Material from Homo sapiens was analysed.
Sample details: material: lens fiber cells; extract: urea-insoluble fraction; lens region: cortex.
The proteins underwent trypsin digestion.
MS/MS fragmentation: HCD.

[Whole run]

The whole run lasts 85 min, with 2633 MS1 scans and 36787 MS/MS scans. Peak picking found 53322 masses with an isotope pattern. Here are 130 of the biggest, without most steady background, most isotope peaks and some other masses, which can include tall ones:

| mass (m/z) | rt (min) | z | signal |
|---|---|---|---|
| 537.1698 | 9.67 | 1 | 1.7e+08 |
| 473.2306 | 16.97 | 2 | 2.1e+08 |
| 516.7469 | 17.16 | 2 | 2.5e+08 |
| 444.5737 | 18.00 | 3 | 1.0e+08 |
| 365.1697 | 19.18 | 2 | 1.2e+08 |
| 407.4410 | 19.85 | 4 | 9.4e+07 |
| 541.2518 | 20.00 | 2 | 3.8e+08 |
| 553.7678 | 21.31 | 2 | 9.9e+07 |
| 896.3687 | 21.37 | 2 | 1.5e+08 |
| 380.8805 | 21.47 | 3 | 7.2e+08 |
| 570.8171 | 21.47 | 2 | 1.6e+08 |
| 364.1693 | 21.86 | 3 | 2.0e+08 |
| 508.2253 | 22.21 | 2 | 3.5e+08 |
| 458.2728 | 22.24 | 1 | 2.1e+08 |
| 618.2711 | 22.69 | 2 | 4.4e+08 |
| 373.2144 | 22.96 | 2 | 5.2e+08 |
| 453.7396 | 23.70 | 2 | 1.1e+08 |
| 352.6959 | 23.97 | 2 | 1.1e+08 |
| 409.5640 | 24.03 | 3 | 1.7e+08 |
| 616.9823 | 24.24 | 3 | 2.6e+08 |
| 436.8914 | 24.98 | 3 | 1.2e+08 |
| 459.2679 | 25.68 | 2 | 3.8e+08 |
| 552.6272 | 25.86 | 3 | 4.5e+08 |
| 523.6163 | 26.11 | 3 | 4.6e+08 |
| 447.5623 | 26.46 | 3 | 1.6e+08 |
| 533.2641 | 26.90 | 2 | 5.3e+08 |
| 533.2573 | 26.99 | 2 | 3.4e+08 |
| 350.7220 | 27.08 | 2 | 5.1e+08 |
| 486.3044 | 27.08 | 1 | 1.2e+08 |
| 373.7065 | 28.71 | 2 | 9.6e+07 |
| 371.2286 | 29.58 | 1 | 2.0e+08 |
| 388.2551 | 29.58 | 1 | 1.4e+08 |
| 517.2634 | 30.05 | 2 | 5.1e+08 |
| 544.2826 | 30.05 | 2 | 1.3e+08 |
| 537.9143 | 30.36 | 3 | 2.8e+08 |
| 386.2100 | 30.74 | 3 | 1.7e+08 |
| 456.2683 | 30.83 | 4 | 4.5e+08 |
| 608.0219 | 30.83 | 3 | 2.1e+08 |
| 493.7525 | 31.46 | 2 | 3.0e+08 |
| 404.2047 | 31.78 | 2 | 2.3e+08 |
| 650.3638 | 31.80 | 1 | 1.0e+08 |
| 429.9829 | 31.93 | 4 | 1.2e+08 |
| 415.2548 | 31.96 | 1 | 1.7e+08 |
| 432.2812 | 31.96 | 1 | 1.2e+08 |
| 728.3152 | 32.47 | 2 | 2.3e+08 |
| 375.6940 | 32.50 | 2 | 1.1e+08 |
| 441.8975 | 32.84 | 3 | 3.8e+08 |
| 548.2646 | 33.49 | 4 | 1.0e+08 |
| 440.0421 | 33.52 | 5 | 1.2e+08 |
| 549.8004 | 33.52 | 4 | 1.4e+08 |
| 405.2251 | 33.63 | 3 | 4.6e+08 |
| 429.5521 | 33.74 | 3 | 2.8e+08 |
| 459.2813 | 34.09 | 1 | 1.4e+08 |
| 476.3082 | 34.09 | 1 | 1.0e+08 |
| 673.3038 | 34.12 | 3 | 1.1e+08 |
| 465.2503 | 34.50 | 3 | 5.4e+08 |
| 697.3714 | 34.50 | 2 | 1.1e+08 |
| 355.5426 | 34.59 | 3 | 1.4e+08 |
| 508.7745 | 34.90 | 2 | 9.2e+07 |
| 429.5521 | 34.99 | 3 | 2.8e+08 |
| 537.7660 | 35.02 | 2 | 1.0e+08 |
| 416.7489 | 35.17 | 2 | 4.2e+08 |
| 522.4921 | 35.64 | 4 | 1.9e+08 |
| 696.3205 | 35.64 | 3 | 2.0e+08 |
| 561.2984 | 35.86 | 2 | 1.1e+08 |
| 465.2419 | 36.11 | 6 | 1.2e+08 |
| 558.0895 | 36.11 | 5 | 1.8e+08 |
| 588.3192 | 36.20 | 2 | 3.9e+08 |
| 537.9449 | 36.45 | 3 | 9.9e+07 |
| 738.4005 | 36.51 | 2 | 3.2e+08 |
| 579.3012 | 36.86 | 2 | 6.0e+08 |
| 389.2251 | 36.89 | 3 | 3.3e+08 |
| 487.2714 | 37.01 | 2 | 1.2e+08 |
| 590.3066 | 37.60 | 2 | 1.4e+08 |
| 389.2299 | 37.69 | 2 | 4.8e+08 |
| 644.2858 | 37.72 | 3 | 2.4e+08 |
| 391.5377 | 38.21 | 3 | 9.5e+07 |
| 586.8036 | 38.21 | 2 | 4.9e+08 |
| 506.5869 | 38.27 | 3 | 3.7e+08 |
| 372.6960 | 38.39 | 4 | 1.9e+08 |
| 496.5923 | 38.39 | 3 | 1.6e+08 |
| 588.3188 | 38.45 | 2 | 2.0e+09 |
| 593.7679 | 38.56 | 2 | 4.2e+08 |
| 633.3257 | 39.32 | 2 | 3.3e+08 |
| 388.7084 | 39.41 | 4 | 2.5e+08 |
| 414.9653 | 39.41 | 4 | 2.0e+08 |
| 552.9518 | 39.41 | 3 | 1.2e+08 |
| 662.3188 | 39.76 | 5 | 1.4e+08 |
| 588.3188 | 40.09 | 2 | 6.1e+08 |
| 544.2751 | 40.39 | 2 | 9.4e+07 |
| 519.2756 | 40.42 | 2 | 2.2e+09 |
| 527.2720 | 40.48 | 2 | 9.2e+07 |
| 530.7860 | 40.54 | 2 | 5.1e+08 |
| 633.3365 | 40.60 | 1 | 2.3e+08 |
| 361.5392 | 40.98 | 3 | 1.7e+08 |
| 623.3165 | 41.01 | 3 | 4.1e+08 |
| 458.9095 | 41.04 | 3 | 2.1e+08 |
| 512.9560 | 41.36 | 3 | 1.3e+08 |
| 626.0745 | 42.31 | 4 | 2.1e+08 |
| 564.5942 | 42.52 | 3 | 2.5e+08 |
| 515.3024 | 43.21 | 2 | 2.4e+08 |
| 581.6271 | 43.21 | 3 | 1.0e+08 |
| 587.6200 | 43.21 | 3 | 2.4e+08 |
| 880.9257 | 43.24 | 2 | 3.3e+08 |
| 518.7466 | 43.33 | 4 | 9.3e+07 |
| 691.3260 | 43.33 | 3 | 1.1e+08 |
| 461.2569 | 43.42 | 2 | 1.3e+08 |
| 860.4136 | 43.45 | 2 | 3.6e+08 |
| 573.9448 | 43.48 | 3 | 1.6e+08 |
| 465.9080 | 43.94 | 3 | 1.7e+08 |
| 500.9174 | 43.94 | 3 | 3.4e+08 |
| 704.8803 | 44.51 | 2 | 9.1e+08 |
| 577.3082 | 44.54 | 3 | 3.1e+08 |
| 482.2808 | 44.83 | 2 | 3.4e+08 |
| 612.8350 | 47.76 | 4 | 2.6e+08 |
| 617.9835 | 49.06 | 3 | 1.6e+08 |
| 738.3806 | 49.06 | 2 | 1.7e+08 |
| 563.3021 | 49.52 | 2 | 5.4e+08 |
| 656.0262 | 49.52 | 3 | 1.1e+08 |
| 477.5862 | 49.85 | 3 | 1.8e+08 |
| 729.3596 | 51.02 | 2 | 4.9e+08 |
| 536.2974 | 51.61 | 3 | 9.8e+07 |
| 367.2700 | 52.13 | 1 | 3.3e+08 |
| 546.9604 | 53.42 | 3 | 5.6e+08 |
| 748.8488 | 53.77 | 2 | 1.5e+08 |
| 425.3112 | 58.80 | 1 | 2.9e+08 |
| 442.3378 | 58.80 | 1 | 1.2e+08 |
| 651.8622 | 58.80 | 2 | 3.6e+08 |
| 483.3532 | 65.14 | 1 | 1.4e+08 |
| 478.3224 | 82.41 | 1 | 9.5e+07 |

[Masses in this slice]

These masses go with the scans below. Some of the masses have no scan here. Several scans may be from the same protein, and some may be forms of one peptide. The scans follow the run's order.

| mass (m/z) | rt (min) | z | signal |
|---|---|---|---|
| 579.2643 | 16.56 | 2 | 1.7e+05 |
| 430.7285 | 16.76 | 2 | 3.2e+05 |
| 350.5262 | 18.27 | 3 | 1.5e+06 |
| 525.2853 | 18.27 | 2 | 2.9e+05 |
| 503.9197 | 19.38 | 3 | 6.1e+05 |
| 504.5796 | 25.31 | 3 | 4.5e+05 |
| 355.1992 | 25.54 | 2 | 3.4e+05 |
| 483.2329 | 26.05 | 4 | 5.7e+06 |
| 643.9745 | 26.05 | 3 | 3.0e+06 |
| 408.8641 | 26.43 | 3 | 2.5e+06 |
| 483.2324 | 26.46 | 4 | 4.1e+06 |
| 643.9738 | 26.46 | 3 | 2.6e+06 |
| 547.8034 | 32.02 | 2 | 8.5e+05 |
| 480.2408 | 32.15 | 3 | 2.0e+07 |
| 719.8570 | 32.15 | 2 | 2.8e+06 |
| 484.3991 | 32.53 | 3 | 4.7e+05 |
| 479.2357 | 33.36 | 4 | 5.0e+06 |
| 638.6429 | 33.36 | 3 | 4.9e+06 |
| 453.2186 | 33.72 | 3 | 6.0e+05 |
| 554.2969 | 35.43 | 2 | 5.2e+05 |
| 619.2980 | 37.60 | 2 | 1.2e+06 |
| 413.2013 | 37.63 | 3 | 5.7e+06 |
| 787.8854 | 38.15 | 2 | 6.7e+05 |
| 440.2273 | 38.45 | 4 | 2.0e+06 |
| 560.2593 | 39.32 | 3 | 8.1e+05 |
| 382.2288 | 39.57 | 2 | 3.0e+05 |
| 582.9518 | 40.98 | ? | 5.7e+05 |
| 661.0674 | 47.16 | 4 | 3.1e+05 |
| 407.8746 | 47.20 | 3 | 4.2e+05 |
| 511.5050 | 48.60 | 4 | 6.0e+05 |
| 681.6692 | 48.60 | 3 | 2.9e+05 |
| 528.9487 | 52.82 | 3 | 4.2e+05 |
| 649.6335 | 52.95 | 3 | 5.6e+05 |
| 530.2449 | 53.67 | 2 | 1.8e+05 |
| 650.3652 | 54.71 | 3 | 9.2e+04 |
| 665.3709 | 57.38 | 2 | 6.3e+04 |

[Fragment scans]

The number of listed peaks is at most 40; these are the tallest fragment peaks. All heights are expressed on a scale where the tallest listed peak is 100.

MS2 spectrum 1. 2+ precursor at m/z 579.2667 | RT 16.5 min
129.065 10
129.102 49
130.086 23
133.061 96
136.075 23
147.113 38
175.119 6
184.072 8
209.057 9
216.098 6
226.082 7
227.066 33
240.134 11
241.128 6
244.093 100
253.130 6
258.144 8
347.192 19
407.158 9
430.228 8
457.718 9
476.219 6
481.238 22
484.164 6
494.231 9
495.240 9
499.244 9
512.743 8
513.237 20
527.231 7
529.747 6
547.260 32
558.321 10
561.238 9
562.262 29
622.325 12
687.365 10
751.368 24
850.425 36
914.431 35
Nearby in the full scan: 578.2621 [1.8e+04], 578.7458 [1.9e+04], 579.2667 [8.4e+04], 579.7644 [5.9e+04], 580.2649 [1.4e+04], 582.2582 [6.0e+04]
Putative IDs:
* DQYEKM(+15.99)AEK	almost certain, 99%
Protein: Keratin, type I cytoskeletal 14 (KRT14, P02533) (or a close relative), a common contaminant
Matched peaks:
m/z 147.113: y1
m/z 347.192: y3
m/z 494.231: y4
m/z 622.325: y5
m/z 751.368: y6
m/z 914.431: y7
m/z 457.718: y7^2+
m/z 244.093: b2
m/z 407.158: b3
m/z 129.102: y1-H2O
m/z 130.086: y1-NH3
m/z 258.144: y2-H2O
m/z 430.228: y4-CH4SO
m/z 476.219: y4-H2O
m/z 687.365: y6-CH4SO
m/z 512.743: y8-H2O^2+
m/z 513.237: y8-NH3^2+
m/z 226.082: b2-H2O
m/z 227.066: b2-NH3
m/z 216.098: a2
m/z 547.260: parent-CH4SO^2+
m/z 136.075: Y immonium

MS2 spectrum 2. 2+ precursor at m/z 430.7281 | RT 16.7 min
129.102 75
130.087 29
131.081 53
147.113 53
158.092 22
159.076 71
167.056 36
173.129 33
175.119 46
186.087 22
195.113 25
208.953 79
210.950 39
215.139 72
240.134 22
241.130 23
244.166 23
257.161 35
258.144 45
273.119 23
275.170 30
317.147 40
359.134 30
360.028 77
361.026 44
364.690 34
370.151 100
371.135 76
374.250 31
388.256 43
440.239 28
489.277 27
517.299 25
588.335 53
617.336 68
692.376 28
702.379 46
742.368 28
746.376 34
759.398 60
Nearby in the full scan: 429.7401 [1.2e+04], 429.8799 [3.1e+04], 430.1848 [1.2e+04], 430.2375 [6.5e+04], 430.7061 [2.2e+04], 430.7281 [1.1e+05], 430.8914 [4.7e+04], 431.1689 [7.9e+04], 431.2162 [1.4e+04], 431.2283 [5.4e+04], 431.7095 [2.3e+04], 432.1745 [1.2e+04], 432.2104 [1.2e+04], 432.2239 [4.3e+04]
Putative IDs:
* TGNAEIQK	almost certain, 99%
Protein: Plakophilin-1 (PKP1, Q13835)
Matched peaks:
m/z 147.113: y1
m/z 275.170: y2
m/z 388.256: y3
m/z 517.299: y4
m/z 588.335: y5
m/z 702.379: y6
m/z 759.398: y7
m/z 159.076: b2
m/z 273.119: b3
m/z 129.102: y1-H2O
m/z 130.087: y1-NH3
m/z 257.161: y2-H2O
m/z 258.144: y2-NH3
m/z 742.368: y7-NH3
m/z 131.081: a2

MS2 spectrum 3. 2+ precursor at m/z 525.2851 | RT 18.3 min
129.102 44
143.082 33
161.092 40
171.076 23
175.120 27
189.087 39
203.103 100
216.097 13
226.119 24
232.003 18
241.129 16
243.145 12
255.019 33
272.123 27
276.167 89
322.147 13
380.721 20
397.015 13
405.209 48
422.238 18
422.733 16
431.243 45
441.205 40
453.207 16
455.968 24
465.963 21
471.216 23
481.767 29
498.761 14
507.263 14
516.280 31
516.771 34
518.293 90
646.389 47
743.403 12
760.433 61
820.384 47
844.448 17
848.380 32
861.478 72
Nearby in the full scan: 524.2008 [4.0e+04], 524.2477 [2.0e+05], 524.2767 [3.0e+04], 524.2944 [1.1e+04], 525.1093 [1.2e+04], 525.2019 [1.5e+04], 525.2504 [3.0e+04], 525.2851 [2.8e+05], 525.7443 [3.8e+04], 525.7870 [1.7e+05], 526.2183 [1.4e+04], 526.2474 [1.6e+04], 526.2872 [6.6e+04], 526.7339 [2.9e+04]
Putative IDs:
* STTNKLETR	almost certain, 99%
Protein: Plakophilin-1 (PKP1, Q13835)
Matched peaks:
m/z 175.120: y1
m/z 276.167: y2
m/z 405.209: y3
m/z 518.293: y4
m/z 646.389: y5
m/z 760.433: y6
m/z 380.721: y6^2+
m/z 861.478: y7
m/z 431.243: y7^2+
m/z 481.767: y8^2+
m/z 189.087: b2
m/z 743.403: y6-NH3
m/z 844.448: y7-NH3
m/z 422.238: y7-H2O^2+
m/z 422.733: y7-NH3^2+
m/z 171.076: b2-H2O
m/z 272.123: b3-H2O
m/z 161.092: a2
m/z 516.280: parent-H2O^2+
m/z 516.771: parent-NH3^2+
m/z 203.103: internal TT
m/z 216.097: internal TN
m/z 243.145: internal NK

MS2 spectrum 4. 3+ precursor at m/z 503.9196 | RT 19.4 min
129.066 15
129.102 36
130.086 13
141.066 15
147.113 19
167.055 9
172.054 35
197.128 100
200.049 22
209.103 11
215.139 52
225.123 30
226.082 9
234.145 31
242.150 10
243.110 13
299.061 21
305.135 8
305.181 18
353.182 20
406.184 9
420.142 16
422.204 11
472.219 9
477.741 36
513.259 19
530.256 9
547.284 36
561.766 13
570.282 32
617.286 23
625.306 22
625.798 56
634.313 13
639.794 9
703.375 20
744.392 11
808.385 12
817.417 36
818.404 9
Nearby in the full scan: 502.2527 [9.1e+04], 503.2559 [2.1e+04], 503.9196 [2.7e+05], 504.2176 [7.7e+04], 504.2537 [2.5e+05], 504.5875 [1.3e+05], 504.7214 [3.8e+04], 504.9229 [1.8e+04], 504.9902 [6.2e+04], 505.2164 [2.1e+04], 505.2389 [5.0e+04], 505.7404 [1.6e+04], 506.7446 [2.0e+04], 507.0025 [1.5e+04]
Putative IDs:
* ELQNAHNGVNQASK	almost certain, 99%
Protein: Suprabasin (SBSN, Q6UWP8)
Matched peaks:
m/z 147.113: y1
m/z 234.145: y2
m/z 305.181: y3
m/z 547.284: y5
m/z 703.375: y7
m/z 817.417: y8
m/z 477.741: y9^2+
m/z 513.259: y10^2+
m/z 570.282: y11^2+
m/z 634.313: y12^2+
m/z 129.102: y1-H2O
m/z 130.086: y1-NH3
m/z 530.256: y5-NH3
m/z 561.766: y11-NH3^2+
m/z 625.306: y12-H2O^2+
m/z 625.798: y12-NH3^2+
m/z 225.123: b2-H2O
m/z 353.182: b3-H2O
m/z 215.139: a2
m/z 209.103: internal AH
m/z 242.150: internal LQ
m/z 243.110: internal QN

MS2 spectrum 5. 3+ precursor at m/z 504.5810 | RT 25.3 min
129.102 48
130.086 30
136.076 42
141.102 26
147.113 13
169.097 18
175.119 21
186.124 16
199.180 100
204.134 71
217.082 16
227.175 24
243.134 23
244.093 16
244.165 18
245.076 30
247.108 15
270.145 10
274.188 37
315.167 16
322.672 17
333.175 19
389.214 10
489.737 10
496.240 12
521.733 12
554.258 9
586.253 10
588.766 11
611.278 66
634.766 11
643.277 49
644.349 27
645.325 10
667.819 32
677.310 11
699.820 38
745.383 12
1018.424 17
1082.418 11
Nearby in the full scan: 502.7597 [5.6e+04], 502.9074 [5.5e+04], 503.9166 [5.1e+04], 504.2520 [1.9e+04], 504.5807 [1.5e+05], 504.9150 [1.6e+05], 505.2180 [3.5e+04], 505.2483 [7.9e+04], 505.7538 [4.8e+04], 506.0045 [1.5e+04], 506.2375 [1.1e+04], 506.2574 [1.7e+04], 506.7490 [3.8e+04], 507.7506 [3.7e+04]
Putative IDs:
* ILNEM(+15.99)RDQYE(+57.02)K	more likely than not, 75%
* anything else	less likely, 25%
Protein: Keratin, type I cytoskeletal 14 (KRT14, P02533) (or a close relative), a common contaminant, if the peptide is right
Matched peaks:
m/z 147.113: y1
m/z 333.175: y2
m/z 496.240: y3
m/z 521.733: y7^2+
m/z 586.253: y8^2+
m/z 643.277: y9^2+
m/z 699.820: y10^2+
m/z 227.175: b2
m/z 129.102: y1-H2O
m/z 130.086: y1-NH3
m/z 315.167: y2-H2O
m/z 489.737: y7-CH4SO^2+
m/z 554.258: y8-CH4SO^2+
m/z 611.278: y9-CH4SO^2+
m/z 634.766: y9-NH3^2+
m/z 667.819: y10-CH4SO^2+
m/z 199.180: a2
m/z 136.076: Y immonium

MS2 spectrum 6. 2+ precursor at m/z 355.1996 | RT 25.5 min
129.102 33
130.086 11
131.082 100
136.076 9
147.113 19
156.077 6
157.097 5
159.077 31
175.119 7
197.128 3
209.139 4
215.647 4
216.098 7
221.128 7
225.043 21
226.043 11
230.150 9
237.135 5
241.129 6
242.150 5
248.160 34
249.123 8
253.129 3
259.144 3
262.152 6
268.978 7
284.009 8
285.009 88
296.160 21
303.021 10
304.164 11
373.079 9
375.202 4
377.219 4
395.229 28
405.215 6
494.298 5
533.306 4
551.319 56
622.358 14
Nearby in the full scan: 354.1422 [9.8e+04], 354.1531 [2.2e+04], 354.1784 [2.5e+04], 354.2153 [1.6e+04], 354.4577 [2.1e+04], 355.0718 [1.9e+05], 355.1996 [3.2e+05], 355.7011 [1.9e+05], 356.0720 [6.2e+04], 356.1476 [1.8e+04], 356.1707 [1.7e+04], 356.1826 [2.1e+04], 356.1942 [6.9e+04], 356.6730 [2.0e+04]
Putative IDs:
* SAGVFTK	almost certain, 99%
Protein: Aldehyde dehydrogenase 1A1 (ALDH1A1, P00352)
Matched peaks:
m/z 147.113: y1
m/z 248.160: y2
m/z 395.229: y3
m/z 494.298: y4
m/z 551.319: y5
m/z 622.358: y6
m/z 159.077: b2
m/z 216.098: b3
m/z 129.102: y1-H2O
m/z 130.086: y1-NH3
m/z 230.150: y2-H2O
m/z 377.219: y3-H2O
m/z 533.306: y5-H2O
m/z 131.082: a2
m/z 157.097: internal GV
m/z 221.128: internal FT-CO
m/z 249.123: internal FT
m/z 304.164: internal GVF
m/z 375.202: internal AGVF
m/z 405.215: internal GVFT

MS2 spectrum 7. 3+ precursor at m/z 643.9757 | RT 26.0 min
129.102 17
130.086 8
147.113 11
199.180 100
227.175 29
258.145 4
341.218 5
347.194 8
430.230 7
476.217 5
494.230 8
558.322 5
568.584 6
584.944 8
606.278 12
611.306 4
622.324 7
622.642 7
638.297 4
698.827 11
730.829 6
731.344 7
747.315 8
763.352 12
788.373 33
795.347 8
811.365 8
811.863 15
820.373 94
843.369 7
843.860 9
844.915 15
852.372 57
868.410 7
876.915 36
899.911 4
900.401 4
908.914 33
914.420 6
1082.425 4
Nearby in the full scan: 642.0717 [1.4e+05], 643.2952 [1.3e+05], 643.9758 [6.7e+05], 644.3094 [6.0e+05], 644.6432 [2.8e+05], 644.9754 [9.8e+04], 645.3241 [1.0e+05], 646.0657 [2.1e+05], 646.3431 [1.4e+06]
Compared with scan 1, this peptide measures about 772.39 Da heavier. Recurring here: that scan's y1, y3, y4 and y5.
Putative IDs:
* ILNEM(+15.99)RDQYEKM(+15.99)AEK	almost certain, 99%
Protein: Keratin, type I cytoskeletal 14 (KRT14, P02533) (or a close relative), a common contaminant
Matched peaks:
m/z 147.113: y1
m/z 347.194: y3
m/z 494.230: y4
m/z 622.324: y5
m/z 730.829: y11^2+
m/z 795.347: y12^2+
m/z 852.372: y13^2+
m/z 568.584: y13^3+
m/z 908.914: y14^2+
m/z 606.278: y14^3+
m/z 227.175: b2
m/z 341.218: b3
m/z 129.102: y1-H2O
m/z 130.086: y1-NH3
m/z 258.145: y2-H2O
m/z 430.230: y4-CH4SO
m/z 476.217: y4-H2O
m/z 558.322: y5-CH4SO
m/z 698.827: y11-CH4SO^2+
m/z 763.352: y12-CH4SO^2+
m/z 820.373: y13-CH4SO^2+
m/z 843.369: y13-H2O^2+
m/z 843.860: y13-NH3^2+
m/z 876.915: y14-CH4SO^2+
m/z 899.911: y14-H2O^2+
m/z 900.401: y14-NH3^2+
m/z 199.180: a2
m/z 622.642: parent-CH4SO^3+
m/z 638.297: parent-NH3^3+

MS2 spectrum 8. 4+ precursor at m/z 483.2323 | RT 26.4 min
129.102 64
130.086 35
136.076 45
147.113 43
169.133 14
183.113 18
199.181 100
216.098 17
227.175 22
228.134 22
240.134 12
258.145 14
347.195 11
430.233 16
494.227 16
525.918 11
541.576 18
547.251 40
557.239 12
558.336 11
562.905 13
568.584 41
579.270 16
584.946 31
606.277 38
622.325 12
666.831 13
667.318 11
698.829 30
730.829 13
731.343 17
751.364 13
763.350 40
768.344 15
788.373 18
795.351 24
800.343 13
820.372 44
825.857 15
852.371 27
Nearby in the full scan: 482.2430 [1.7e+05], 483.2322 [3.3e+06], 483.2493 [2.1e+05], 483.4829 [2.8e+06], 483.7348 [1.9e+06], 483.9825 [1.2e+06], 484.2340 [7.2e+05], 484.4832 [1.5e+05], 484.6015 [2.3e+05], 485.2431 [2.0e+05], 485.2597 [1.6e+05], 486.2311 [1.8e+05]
The same neutral mass as scan 7, in a different charge state and at about the same time. Recurring here: that scan's y3, y4, y5, y11^2+, y12^2+, y13^2+, y13^3+ and y14^3+.
Putative IDs:
* ILNEM(+15.99)RDQYEKM(+15.99)AEK	almost certain, 99%
Protein: Keratin, type I cytoskeletal 14 (KRT14, P02533) (or a close relative), a common contaminant
Matched peaks:
m/z 147.113: y1
m/z 347.195: y3
m/z 494.227: y4
m/z 622.325: y5
m/z 751.364: y6
m/z 730.829: y11^2+
m/z 795.351: y12^2+
m/z 852.371: y13^2+
m/z 568.584: y13^3+
m/z 606.277: y14^3+
m/z 227.175: b2
m/z 129.102: y1-H2O
m/z 130.086: y1-NH3
m/z 258.145: y2-H2O
m/z 430.233: y4-CH4SO
m/z 698.829: y11-CH4SO^2+
m/z 763.350: y12-CH4SO^2+
m/z 820.372: y13-CH4SO^2+
m/z 199.181: a2
m/z 228.134: internal LN
m/z 136.076: Y immonium

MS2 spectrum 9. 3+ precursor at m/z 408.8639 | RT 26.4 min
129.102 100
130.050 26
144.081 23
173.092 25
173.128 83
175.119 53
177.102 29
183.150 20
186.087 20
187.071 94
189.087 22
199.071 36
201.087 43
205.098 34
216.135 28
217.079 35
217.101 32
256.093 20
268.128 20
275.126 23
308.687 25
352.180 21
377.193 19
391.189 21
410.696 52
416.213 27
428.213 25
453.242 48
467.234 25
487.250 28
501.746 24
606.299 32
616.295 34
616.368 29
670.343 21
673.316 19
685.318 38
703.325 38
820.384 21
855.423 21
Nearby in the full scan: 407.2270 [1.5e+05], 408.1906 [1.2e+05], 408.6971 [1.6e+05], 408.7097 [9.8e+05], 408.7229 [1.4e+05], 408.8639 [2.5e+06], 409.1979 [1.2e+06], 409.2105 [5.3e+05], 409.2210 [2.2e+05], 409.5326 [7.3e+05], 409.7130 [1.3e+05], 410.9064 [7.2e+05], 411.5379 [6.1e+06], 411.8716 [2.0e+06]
Putative IDs:
* FGQGVHHGLSEG	less likely, 35%
* anything else	more likely than not, 65%
Protein: Suprabasin (SBSN, Q6UWP8), if the peptide is right
Matched peaks:
m/z 205.098: b2
m/z 820.384: b8
m/z 410.696: b8^2+
m/z 467.234: b9^2+
m/z 187.071: y2-H2O
m/z 501.746: b10-H2O^2+
m/z 177.102: a2

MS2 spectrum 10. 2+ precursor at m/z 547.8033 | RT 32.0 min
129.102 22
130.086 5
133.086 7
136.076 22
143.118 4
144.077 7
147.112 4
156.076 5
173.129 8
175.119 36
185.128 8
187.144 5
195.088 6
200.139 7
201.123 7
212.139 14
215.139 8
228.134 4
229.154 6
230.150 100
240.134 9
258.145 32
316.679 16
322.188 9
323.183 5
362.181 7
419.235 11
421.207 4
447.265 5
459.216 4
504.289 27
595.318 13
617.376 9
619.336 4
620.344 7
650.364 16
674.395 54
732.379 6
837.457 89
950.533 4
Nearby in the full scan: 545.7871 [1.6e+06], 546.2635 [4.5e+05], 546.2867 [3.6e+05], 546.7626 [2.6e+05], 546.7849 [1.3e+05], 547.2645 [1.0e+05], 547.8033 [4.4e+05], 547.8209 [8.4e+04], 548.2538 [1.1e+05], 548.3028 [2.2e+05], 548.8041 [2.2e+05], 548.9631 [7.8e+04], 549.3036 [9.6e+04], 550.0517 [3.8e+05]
Putative IDs:
* (+57.02)-SLYGLGGSKR	highly likely, 85%
* anything else	less likely, 15%
Protein: Keratin, type II cytoskeletal 6A (KRT6A, P02538) (or a close relative), a common contaminant
Matched peaks:
m/z 175.119: y1
m/z 447.265: y4
m/z 504.289: y5
m/z 617.376: y6
m/z 674.395: y7
m/z 837.457: y8
m/z 419.235: y8^2+
m/z 950.533: y9
m/z 258.145: b2
m/z 421.207: b3
m/z 240.134: b2-H2O
m/z 230.150: a2
m/z 228.134: internal GLG
m/z 136.076: Y immonium

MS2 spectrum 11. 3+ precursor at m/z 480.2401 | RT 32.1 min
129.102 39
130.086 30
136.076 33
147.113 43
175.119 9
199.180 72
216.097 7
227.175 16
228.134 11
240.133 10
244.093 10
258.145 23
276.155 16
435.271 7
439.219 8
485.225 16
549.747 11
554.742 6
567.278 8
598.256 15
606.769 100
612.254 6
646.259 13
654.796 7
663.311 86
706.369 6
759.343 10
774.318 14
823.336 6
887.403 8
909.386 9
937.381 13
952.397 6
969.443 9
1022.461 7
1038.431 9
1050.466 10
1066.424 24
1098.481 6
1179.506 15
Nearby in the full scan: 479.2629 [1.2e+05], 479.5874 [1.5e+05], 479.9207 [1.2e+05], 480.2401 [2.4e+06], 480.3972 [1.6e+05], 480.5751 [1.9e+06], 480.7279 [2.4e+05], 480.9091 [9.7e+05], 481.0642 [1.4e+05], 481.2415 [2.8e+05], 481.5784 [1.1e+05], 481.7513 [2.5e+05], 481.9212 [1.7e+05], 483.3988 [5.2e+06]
Compared with scan 8, the neutral mass is about 491.20 Da lighter. The peaks in common include scan 8's b2 and y1. Moved by the same mass, divided by the ion's charge: that scan's y11^2+ to 485.225 (y7^2+ here), y12^2+ to 549.747 (y8^2+ here), y13^2+ to 606.769 (y9^2+ here).
Putative IDs:
* ILNEMRDQYEK	almost certain, 99%
Protein: Keratin, type I cytoskeletal 14 (KRT14, P02533) (or a close relative), a common contaminant
Matched peaks:
m/z 147.113: y1
m/z 276.155: y2
m/z 439.219: y3
m/z 567.278: y4
m/z 969.443: y7
m/z 485.225: y7^2+
m/z 1098.481: y8
m/z 549.747: y8^2+
m/z 606.769: y9^2+
m/z 663.311: y10^2+
m/z 227.175: b2
m/z 129.102: y1-H2O
m/z 130.086: y1-NH3
m/z 258.145: y2-H2O
m/z 598.256: y9-NH3^2+
m/z 654.796: y10-NH3^2+
m/z 199.180: a2
m/z 216.097: internal NE-CO
m/z 228.134: internal LN
m/z 244.093: internal NE
m/z 136.076: Y immonium

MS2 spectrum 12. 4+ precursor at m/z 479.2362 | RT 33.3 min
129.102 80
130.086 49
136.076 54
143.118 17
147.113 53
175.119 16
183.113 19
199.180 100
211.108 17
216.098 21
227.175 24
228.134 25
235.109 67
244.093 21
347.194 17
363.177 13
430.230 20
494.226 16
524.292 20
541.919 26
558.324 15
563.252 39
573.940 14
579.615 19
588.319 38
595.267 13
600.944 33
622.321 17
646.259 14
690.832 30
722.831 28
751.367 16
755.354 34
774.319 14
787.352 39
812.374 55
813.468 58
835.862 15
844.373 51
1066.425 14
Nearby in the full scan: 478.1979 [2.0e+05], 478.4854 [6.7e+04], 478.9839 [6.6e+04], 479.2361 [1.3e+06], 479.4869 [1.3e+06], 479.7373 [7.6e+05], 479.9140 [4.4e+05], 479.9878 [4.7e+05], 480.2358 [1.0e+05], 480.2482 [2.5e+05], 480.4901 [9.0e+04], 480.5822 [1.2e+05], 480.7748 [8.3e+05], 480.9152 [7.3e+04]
Compared with scan 8, this peptide measures about 15.98 Da lighter. Shared peaks include scan 8's b2, y1, y3, y4, y5 and y6. Shifted by that mass, divided by the ion's charge: that scan's y11^2+ to 722.831, y12^2+ to 787.352, y13^2+ to 844.373, y13^3+ to 563.252, y14^3+ to 600.944.
Putative IDs:
* ILNEMRDQYEKM(+15.99)AEK	almost certain, 99%
Protein: Keratin, type I cytoskeletal 14 (KRT14, P02533) (or a close relative), a common contaminant
Matched peaks:
m/z 147.113: y1
m/z 347.194: y3
m/z 494.226: y4
m/z 622.321: y5
m/z 751.367: y6
m/z 722.831: y11^2+
m/z 787.352: y12^2+
m/z 844.373: y13^2+
m/z 563.252: y13^3+
m/z 600.944: y14^3+
m/z 227.175: b2
m/z 129.102: y1-H2O
m/z 130.086: y1-NH3
m/z 430.230: y4-CH4SO
m/z 558.324: y5-CH4SO
m/z 690.832: y11-CH4SO^2+
m/z 755.354: y12-CH4SO^2+
m/z 812.374: y13-CH4SO^2+
m/z 835.862: y13-NH3^2+
m/z 199.180: a2
m/z 216.098: internal NE-CO
m/z 228.134: internal LN
m/z 244.093: internal NE
m/z 136.076: Y immonium

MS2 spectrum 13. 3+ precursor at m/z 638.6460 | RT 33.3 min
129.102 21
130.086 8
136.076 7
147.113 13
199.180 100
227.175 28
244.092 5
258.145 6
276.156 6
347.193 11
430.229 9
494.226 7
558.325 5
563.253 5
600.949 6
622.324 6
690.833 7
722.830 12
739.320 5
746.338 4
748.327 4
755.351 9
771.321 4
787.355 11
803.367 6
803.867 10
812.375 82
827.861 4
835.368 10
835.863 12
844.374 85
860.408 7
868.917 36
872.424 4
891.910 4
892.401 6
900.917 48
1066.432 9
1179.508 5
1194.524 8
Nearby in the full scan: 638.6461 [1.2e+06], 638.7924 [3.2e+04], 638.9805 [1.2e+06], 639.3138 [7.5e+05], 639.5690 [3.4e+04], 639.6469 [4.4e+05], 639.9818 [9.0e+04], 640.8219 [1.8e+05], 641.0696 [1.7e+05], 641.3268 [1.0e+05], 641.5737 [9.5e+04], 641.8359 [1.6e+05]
The same neutral mass as scan 12, at another charge and at about the same time. Recurring here: scan 12's y3, y4, y5, y11^2+, y12^2+, y13^2+, y13^3+ and y14^3+.
Putative IDs:
* ILNEMRDQYEKM(+15.99)AEK	almost certain, 99%
Protein: Keratin, type I cytoskeletal 14 (KRT14, P02533) (or a close relative), a common contaminant
Matched peaks:
m/z 147.113: y1
m/z 276.156: y2
m/z 347.193: y3
m/z 494.226: y4
m/z 622.324: y5
m/z 722.830: y11^2+
m/z 787.355: y12^2+
m/z 844.374: y13^2+
m/z 563.253: y13^3+
m/z 900.917: y14^2+
m/z 600.949: y14^3+
m/z 227.175: b2
m/z 872.424: b7
m/z 129.102: y1-H2O
m/z 130.086: y1-NH3
m/z 258.145: y2-H2O
m/z 430.229: y4-CH4SO
m/z 558.325: y5-CH4SO
m/z 690.833: y11-CH4SO^2+
m/z 755.351: y12-CH4SO^2+
m/z 812.375: y13-CH4SO^2+
m/z 835.368: y13-H2O^2+
m/z 835.863: y13-NH3^2+
m/z 868.917: y14-CH4SO^2+
m/z 891.910: y14-H2O^2+
m/z 892.401: y14-NH3^2+
m/z 199.180: a2
m/z 244.092: internal NE
m/z 136.076: Y immonium

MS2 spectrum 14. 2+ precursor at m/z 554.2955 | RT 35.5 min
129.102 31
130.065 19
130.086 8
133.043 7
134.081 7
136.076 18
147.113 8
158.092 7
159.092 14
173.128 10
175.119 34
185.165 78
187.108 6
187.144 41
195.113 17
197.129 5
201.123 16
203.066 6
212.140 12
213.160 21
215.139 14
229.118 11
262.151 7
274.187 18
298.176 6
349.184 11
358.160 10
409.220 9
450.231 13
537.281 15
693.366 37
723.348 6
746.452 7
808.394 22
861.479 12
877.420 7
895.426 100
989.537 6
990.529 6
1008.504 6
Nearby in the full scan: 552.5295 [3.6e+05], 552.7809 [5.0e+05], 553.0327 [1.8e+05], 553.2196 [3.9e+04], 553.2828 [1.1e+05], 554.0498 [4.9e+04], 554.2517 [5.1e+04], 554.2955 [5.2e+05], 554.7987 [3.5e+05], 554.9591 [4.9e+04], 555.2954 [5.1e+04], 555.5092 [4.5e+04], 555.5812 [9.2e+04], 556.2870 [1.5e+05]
Putative IDs:
* VLSN(+0.98)GVQFSR	almost certain, 99%
Protein: Galactose mutarotase (GALM, Q96C23)
Matched peaks:
m/z 175.119: y1
m/z 262.151: y2
m/z 409.220: y3
m/z 537.281: y4
m/z 693.366: y6
m/z 808.394: y7
m/z 895.426: y8
m/z 1008.504: y9
m/z 213.160: b2
m/z 158.092: y1-NH3
m/z 877.420: y8-H2O
m/z 185.165: a2
m/z 173.128: internal LS-CO
m/z 201.123: internal LS
m/z 203.066: internal SN(+0.98)

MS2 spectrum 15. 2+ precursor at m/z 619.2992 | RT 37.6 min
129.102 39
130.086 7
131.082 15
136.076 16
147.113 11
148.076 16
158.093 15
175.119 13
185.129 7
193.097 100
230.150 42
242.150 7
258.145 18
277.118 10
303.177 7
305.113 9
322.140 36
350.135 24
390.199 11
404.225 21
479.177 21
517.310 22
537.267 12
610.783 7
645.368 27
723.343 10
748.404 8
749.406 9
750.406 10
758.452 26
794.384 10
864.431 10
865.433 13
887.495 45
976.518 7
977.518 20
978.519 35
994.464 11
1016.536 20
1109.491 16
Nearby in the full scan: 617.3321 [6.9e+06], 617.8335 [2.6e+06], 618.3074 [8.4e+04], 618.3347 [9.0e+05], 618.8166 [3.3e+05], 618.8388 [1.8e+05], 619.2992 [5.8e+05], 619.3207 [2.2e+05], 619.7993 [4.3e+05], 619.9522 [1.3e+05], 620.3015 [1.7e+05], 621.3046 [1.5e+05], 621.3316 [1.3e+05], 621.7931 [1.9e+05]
Putative IDs:
* KDAEAWFNEK	highly likely, 90%
Protein: Keratin, type I cytoskeletal 10 (KRT10, P13645) (or a close relative), a common contaminant
Matched peaks:
m/z 147.113: y1
m/z 390.199: y3
m/z 537.267: y4
m/z 723.343: y5
m/z 794.384: y6
m/z 994.464: y8
m/z 1109.491: y9
m/z 129.102: y1-H2O
m/z 130.086: y1-NH3
m/z 258.145: y2-H2O
m/z 610.783: parent-NH3^2+

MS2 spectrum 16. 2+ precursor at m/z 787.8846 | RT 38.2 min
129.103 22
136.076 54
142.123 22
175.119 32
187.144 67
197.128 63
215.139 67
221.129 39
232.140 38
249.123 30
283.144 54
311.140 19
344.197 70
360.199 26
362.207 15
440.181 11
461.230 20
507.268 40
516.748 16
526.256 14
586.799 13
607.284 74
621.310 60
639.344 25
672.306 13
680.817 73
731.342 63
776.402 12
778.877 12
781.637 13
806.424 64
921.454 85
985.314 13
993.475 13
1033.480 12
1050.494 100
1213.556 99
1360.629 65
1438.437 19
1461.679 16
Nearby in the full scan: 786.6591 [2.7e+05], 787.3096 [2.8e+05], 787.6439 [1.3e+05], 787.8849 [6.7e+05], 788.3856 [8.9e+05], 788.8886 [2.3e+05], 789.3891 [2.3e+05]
Putative IDs: not identified

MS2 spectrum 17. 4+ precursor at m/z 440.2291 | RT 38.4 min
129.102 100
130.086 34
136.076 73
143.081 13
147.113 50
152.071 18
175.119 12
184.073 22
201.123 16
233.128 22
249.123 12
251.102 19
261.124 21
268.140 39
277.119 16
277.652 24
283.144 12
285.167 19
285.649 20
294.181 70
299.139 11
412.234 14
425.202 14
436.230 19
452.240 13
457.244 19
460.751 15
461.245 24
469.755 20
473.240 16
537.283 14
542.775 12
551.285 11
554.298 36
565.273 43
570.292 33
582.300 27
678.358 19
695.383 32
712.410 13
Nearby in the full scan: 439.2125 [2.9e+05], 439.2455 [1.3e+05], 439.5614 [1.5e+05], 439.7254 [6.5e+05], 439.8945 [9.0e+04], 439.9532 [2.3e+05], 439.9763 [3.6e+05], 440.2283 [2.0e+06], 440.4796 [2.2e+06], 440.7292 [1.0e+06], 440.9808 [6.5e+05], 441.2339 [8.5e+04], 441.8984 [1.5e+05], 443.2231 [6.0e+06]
Putative IDs:
* QRPAEIKDYSP(+15.99)YFK	more likely than not, 70%
* anything else	less likely, 30%
Protein: Keratin, type I cytoskeletal 14 (KRT14, P02533) (or a close relative), a common contaminant, if the peptide is right
Matched peaks:
m/z 147.113: y1
m/z 294.181: y2
m/z 457.244: y3
m/z 570.292: y4
m/z 285.649: y4^2+
m/z 285.167: b2
m/z 582.300: b5
m/z 695.383: b6
m/z 469.755: b8^2+
m/z 551.285: b9^2+
m/z 129.102: y1-H2O
m/z 130.086: y1-NH3
m/z 268.140: b2-NH3
m/z 436.230: b4-NH3
m/z 565.273: b5-NH3
m/z 678.358: b6-NH3
m/z 460.751: b8-H2O^2+
m/z 461.245: b8-NH3^2+
m/z 542.775: b9-NH3^2+
m/z 249.123: internal P(+15.99)Y-CO
m/z 251.102: internal YS
m/z 277.119: internal P(+15.99)Y
m/z 136.076: Y immonium

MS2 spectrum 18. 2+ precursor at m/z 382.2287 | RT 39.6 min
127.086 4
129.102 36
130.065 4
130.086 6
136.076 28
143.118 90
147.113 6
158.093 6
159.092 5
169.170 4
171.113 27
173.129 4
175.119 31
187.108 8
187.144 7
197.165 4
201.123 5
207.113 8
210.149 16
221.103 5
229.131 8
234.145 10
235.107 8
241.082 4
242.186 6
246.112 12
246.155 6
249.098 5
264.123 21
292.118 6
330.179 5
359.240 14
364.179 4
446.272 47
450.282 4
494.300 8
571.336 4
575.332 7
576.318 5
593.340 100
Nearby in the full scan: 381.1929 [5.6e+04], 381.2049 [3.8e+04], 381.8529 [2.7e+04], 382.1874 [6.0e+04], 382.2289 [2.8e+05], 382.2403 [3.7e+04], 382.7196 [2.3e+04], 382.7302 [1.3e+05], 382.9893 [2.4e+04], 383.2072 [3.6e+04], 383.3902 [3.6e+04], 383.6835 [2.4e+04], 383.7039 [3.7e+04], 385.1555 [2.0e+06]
Putative IDs:
* AVFSLAR	more likely than not, 75%
* VAFSAIR	less likely, 25%
Protein: Protein-glutamine gamma-glutamyltransferase 5 (TGM5, O43548), if the peptide is right
Matched peaks for the first candidate:
m/z 175.119: y1
m/z 246.155: y2
m/z 359.240: y3
m/z 446.272: y4
m/z 593.340: y5
m/z 171.113: b2
m/z 158.093: y1-NH3
m/z 229.131: y2-NH3
m/z 575.332: y5-H2O
m/z 576.318: y5-NH3
m/z 143.118: a2
m/z 173.129: internal SL-CO
m/z 201.123: internal SL
m/z 207.113: internal FS-CO
m/z 235.107: internal FS

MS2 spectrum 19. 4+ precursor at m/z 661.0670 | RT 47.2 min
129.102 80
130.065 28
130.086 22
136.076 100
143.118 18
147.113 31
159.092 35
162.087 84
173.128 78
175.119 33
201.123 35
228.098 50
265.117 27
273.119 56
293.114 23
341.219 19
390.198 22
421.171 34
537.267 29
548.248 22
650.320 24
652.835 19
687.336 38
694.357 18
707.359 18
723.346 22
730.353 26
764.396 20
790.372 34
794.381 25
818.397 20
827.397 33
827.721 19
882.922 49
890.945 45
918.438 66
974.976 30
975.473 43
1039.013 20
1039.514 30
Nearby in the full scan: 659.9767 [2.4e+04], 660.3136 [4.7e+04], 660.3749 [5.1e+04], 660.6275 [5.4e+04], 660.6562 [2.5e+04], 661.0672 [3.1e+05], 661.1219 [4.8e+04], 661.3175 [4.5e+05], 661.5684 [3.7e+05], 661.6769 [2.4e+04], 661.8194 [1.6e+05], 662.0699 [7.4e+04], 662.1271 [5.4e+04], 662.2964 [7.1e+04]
Against scan 15, this peptide measures about 1403.66 Da heavier. Recurring here: that scan's y1, y3, y4, y5 and y6.
Putative IDs:
* (+57.02)-SQYEQLAEQNRKDAEAWFNEK	about even, 50%
* anything else	about even, 50%
Protein: Keratin, type I cytoskeletal 10 (KRT10, P13645) (or a close relative), a common contaminant, if the peptide is right
Matched peaks:
m/z 147.113: y1
m/z 390.198: y3
m/z 537.267: y4
m/z 723.346: y5
m/z 794.381: y6
m/z 818.397: y13^2+
m/z 882.922: y14^2+
m/z 918.438: y15^2+
m/z 974.976: y16^2+
m/z 650.320: y16^3+
m/z 1039.013: y17^2+
m/z 790.372: y19^3+
m/z 273.119: b2
m/z 129.102: y1-H2O
m/z 130.086: y1-NH3
m/z 265.117: internal YE-CO
m/z 293.114: internal YE
m/z 421.171: internal QYE
m/z 136.076: Y immonium
m/z 159.092: W immonium
m/z 975.473: y16^2+ isotope
m/z 1039.514: y17^2+ isotope

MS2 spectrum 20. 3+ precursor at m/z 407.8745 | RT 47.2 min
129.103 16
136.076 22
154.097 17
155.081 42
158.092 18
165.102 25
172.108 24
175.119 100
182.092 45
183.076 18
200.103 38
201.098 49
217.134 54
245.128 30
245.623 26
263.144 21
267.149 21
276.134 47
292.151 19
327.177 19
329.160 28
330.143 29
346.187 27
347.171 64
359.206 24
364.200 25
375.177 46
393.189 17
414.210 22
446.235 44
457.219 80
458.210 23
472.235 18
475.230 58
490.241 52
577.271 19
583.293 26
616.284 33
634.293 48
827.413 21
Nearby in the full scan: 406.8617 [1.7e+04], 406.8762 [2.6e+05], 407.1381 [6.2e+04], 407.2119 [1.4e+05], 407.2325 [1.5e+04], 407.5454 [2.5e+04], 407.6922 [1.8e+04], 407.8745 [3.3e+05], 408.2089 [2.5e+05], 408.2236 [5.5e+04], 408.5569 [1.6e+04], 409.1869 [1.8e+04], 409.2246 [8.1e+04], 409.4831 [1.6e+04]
Putative IDs:
* QAFQIGSPW(+31.99)R	highly likely, 90%
Protein: Aldehyde dehydrogenase 1A1 (ALDH1A1, P00352)
Matched peaks:
m/z 175.119: y1
m/z 393.189: y2
m/z 490.241: y3
m/z 245.623: y3^2+
m/z 577.271: y4
m/z 634.293: y5
m/z 200.103: b2
m/z 347.171: b3
m/z 475.230: b4
m/z 158.092: y1-NH3
m/z 375.177: y2-H2O
m/z 616.284: y5-H2O
m/z 182.092: b2-H2O
m/z 183.076: b2-NH3
m/z 329.160: b3-H2O
m/z 330.143: b3-NH3
m/z 457.219: b4-H2O
m/z 172.108: a2
m/z 276.134: internal FQ

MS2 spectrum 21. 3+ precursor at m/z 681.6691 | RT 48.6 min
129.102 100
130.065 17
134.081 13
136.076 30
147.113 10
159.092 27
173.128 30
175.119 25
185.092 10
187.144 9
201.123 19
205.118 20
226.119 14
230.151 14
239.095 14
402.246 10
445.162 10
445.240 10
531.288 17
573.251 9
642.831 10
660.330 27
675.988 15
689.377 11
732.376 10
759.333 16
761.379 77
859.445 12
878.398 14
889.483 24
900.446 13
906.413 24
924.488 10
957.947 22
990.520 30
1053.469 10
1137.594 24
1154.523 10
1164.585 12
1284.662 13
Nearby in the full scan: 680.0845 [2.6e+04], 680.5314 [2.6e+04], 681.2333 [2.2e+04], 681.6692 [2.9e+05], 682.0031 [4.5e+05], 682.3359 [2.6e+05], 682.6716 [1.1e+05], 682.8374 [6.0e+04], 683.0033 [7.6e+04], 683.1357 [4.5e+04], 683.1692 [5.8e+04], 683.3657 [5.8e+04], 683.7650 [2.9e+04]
Putative IDs:
* KDAEEWFFTKTEELNR	almost certain, 99%
Protein: Keratin, type I cytoskeletal 14 (KRT14, P02533) (or a close relative), a common contaminant
Matched peaks:
m/z 175.119: y1
m/z 402.246: y3
m/z 531.288: y4
m/z 660.330: y5
m/z 761.379: y6
m/z 889.483: y7
m/z 445.240: y7^2+
m/z 990.520: y8
m/z 1137.594: y9
m/z 1284.662: y10
m/z 642.831: y10^2+
m/z 957.947: y15^2+
m/z 573.251: b5
m/z 759.333: b6
m/z 1053.469: b8
m/z 1154.523: b9
m/z 226.119: b2-H2O
m/z 675.988: parent-NH3^3+
m/z 230.151: internal TK
m/z 159.092: W immonium

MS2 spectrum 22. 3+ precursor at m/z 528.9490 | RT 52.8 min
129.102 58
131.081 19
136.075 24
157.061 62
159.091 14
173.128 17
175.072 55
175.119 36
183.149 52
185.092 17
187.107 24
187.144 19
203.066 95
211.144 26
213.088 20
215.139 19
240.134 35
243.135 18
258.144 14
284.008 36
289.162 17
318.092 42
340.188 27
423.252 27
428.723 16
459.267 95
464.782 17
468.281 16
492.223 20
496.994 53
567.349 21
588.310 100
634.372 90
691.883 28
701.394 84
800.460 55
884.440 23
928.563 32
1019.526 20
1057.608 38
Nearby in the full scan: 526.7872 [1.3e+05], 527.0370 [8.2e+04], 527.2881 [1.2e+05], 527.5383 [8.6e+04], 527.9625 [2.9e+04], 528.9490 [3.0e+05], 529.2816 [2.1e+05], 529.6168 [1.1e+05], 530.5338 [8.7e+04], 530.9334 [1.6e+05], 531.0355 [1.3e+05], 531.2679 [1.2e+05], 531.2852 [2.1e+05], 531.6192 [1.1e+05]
Putative IDs:
* SDDPIEKVIEGINR	almost certain, 99%
Protein: Suprabasin (SBSN, Q6UWP8)
Matched peaks:
m/z 175.119: y1
m/z 289.162: y2
m/z 459.267: y4
m/z 588.310: y5
m/z 701.394: y6
m/z 800.460: y7
m/z 928.563: y8
m/z 464.782: y8^2+
m/z 1057.608: y9
m/z 634.372: y11^2+
m/z 423.252: y11^3+
m/z 691.883: y12^2+
m/z 203.066: b2
m/z 318.092: b3
m/z 884.440: b8
m/z 175.072: a2
m/z 183.149: internal PI-CO
m/z 185.092: internal DP-CO
m/z 211.144: internal PI
m/z 213.088: internal DP
m/z 215.139: internal IE-CO
m/z 240.134: internal EK-H2O
m/z 243.135: internal IE
m/z 258.144: internal EK
m/z 340.188: internal PIE
m/z 468.281: internal PIEK
m/z 567.349: internal PIEKV

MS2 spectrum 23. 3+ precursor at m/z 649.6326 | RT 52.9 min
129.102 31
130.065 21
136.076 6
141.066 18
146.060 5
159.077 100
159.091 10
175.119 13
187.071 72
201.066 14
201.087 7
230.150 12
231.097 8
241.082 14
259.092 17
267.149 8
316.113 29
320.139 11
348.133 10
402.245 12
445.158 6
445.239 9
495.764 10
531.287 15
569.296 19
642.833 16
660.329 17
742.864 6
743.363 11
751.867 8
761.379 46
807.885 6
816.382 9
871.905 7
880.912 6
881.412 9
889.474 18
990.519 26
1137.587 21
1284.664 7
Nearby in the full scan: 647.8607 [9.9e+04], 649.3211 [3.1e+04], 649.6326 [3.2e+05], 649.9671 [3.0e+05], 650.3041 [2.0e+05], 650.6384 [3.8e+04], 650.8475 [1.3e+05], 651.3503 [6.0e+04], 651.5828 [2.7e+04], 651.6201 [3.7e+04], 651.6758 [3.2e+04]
Against scan 21, this peptide measures about 96.11 Da lighter. The peaks in common include that scan's y5, y6, y7, y7^2+, y8, y9, y10 and y10^2+.
Putative IDs:
* DAEEW(+31.99)FFTKTEELNR	highly likely, 90%
Protein: Keratin, type I cytoskeletal 14 (KRT14, P02533) (or a close relative), a common contaminant
Matched peaks:
m/z 175.119: y1
m/z 402.245: y3
m/z 531.287: y4
m/z 660.329: y5
m/z 761.379: y6
m/z 889.474: y7
m/z 445.239: y7^2+
m/z 990.519: y8
m/z 495.764: y8^2+
m/z 1137.587: y9
m/z 569.296: y9^2+
m/z 1284.664: y10
m/z 642.833: y10^2+
m/z 751.867: y11^2+
m/z 816.382: y12^2+
m/z 880.912: y13^2+
m/z 187.071: b2
m/z 316.113: b3
m/z 445.158: b4
m/z 743.363: y6-H2O
m/z 742.864: y11-H2O^2+
m/z 807.885: y12-NH3^2+
m/z 871.905: y13-H2O^2+
m/z 159.077: a2
m/z 201.087: internal AE
m/z 230.150: internal TK
m/z 231.097: internal TE
m/z 241.082: internal EE-H2O
m/z 259.092: internal EE
m/z 159.091: W immonium
m/z 881.412: y13^2+ isotope

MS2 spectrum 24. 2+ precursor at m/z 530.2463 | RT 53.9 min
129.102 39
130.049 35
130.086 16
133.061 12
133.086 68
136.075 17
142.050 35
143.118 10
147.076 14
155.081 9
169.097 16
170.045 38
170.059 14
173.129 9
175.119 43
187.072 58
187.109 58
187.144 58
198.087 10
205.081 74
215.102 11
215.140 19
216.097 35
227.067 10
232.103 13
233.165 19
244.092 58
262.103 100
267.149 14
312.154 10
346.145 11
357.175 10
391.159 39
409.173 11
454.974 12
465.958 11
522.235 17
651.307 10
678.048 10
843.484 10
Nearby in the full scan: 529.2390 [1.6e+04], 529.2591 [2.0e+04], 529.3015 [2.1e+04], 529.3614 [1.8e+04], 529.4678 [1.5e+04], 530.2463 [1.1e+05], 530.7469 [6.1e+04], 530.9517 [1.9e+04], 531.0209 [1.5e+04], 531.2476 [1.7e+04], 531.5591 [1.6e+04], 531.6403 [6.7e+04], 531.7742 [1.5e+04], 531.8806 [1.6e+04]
Putative IDs: unknown

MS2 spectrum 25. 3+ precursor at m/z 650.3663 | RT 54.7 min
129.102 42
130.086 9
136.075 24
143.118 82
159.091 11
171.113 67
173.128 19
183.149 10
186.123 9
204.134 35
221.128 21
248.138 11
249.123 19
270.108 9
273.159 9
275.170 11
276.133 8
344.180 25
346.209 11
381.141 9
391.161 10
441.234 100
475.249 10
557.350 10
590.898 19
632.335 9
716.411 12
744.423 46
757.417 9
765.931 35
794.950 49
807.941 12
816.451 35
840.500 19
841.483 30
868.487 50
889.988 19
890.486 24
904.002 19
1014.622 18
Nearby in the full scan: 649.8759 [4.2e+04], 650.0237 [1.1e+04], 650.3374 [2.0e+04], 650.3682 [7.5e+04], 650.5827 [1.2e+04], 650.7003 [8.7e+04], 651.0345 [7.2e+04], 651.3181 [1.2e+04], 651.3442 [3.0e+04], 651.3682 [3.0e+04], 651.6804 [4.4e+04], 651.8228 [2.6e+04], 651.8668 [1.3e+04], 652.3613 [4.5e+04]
Putative IDs: not identified

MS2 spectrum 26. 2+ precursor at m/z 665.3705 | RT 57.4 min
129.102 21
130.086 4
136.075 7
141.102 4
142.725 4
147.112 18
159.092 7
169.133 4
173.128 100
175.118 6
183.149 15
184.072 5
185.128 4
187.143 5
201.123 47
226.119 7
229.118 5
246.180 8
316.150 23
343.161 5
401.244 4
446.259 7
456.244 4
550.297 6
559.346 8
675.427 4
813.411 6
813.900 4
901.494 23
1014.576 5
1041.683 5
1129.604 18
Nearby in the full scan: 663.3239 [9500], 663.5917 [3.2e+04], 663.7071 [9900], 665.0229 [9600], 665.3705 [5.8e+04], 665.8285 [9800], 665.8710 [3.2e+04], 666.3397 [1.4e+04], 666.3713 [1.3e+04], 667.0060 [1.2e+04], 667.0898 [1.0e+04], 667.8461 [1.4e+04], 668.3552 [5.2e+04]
Putative IDs:
* SLDLD(+57.02)GIIAEVK	more likely than not, 70%
* anything else	less likely, 30%
Protein: Keratin, type II cytoskeletal 7 (KRT7, P08729) (or a close relative), if the peptide is right
Matched peaks:
m/z 147.112: y1
m/z 246.180: y2
m/z 446.259: y4
m/z 559.346: y5
m/z 901.494: y8
m/z 1014.576: y9
m/z 1129.604: y10
m/z 201.123: b2
m/z 316.150: b3
m/z 129.102: y1-H2O
m/z 130.086: y1-NH3
m/z 173.128: a2
m/z 185.128: internal IA
m/z 229.118: internal LD
m/z 343.161: internal LD(+57.02)G
m/z 456.244: internal LD(+57.02)GI

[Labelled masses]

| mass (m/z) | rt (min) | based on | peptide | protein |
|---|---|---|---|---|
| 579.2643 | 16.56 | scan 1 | DQYEKM(+15.99)AEK | KRT14 (or a close relative), a contaminant |
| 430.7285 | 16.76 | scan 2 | TGNAEIQK | PKP1 |
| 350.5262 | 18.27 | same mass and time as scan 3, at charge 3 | STTNKLETR | PKP1 |
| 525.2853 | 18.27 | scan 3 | STTNKLETR | PKP1 |
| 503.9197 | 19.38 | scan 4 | ELQNAHNGVNQASK | SBSN |
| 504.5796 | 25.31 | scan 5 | ILNEM(+15.99)RDQYE(+57.02)K (uncertain) | KRT14 (or a close relative), a contaminant, if the peptide is right |
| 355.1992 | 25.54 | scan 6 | SAGVFTK | ALDH1A1 |
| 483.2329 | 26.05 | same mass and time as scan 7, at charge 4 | ILNEM(+15.99)RDQYEKM(+15.99)AEK | KRT14 (or a close relative), a contaminant |
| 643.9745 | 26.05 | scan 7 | ILNEM(+15.99)RDQYEKM(+15.99)AEK | KRT14 (or a close relative), a contaminant |
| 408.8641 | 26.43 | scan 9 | FGQGVHHGLSEG (only a guess) | SBSN, if the peptide is right |
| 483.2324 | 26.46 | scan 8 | ILNEM(+15.99)RDQYEKM(+15.99)AEK | KRT14 (or a close relative), a contaminant |
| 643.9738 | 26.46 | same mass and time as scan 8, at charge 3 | ILNEM(+15.99)RDQYEKM(+15.99)AEK | KRT14 (or a close relative), a contaminant |
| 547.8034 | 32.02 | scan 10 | (+57.02)-SLYGLGGSKR | KRT6A (or a close relative), a contaminant |
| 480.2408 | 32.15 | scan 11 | ILNEMRDQYEK | KRT14 (or a close relative), a contaminant |
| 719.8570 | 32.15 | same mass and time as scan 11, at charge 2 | ILNEMRDQYEK | KRT14 (or a close relative), a contaminant |
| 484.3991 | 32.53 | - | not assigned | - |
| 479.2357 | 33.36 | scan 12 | ILNEMRDQYEKM(+15.99)AEK | KRT14 (or a close relative), a contaminant |
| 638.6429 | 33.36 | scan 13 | ILNEMRDQYEKM(+15.99)AEK | KRT14 (or a close relative), a contaminant |
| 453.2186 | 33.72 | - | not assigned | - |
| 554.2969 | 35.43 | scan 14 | VLSN(+0.98)GVQFSR | GALM |
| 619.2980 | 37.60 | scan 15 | KDAEAWFNEK | KRT10 (or a close relative), a contaminant |
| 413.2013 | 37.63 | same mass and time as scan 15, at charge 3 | KDAEAWFNEK | KRT10 (or a close relative), a contaminant |
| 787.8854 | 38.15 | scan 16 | not assigned | - |
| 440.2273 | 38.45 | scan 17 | QRPAEIKDYSP(+15.99)YFK (uncertain) | KRT14 (or a close relative), a contaminant, if the peptide is right |
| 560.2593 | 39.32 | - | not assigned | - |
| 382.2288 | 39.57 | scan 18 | AVFSLAR (uncertain) | TGM5, if the peptide is right |
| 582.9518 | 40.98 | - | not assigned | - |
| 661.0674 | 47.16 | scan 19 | (+57.02)-SQYEQLAEQNRKDAEAWFNEK (uncertain) | KRT10 (or a close relative), a contaminant, if the peptide is right |
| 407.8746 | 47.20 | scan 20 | QAFQIGSPW(+31.99)R | ALDH1A1 |
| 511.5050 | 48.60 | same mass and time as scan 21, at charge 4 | KDAEEWFFTKTEELNR | KRT14 (or a close relative), a contaminant |
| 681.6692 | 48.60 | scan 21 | KDAEEWFFTKTEELNR | KRT14 (or a close relative), a contaminant |
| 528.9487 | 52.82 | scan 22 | SDDPIEKVIEGINR | SBSN |
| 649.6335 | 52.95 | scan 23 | DAEEW(+31.99)FFTKTEELNR | KRT14 (or a close relative), a contaminant |
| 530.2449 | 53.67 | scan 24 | not assigned | - |
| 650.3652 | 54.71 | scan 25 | not assigned | - |
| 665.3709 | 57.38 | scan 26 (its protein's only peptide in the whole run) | SLDLD(+57.02)GIIAEVK (uncertain) | KRT7 (or a close relative), if the peptide is right (rests on one peptide) |

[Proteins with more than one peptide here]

- Scans 1, 7, 8, 11, 12, 13, 21 and 23: 5 peptides of Keratin, type I cytoskeletal 14 (KRT14, P02533), a common contaminant. These scans cover residues 283-297 and 300-315 of its 472 residues. 3 of the peptides could also come from a close relative. Scans 5 and 17 may belong here too.
- Scans 2 and 3: 2 peptides of Plakophilin-1 (PKP1, Q13835). These scans cover residues 318-326 and 341-348 of its 747 residues.
- Scans 4 and 22: 2 peptides of Suprabasin (SBSN, Q6UWP8). These scans cover residues 25-38 and 526-539 of its 590 residues. Scan 9 may belong here too.
- Scans 6 and 20: 2 peptides of Aldehyde dehydrogenase 1A1 (ALDH1A1, P00352). These scans cover residues 69-78 and 429-435 of its 501 residues.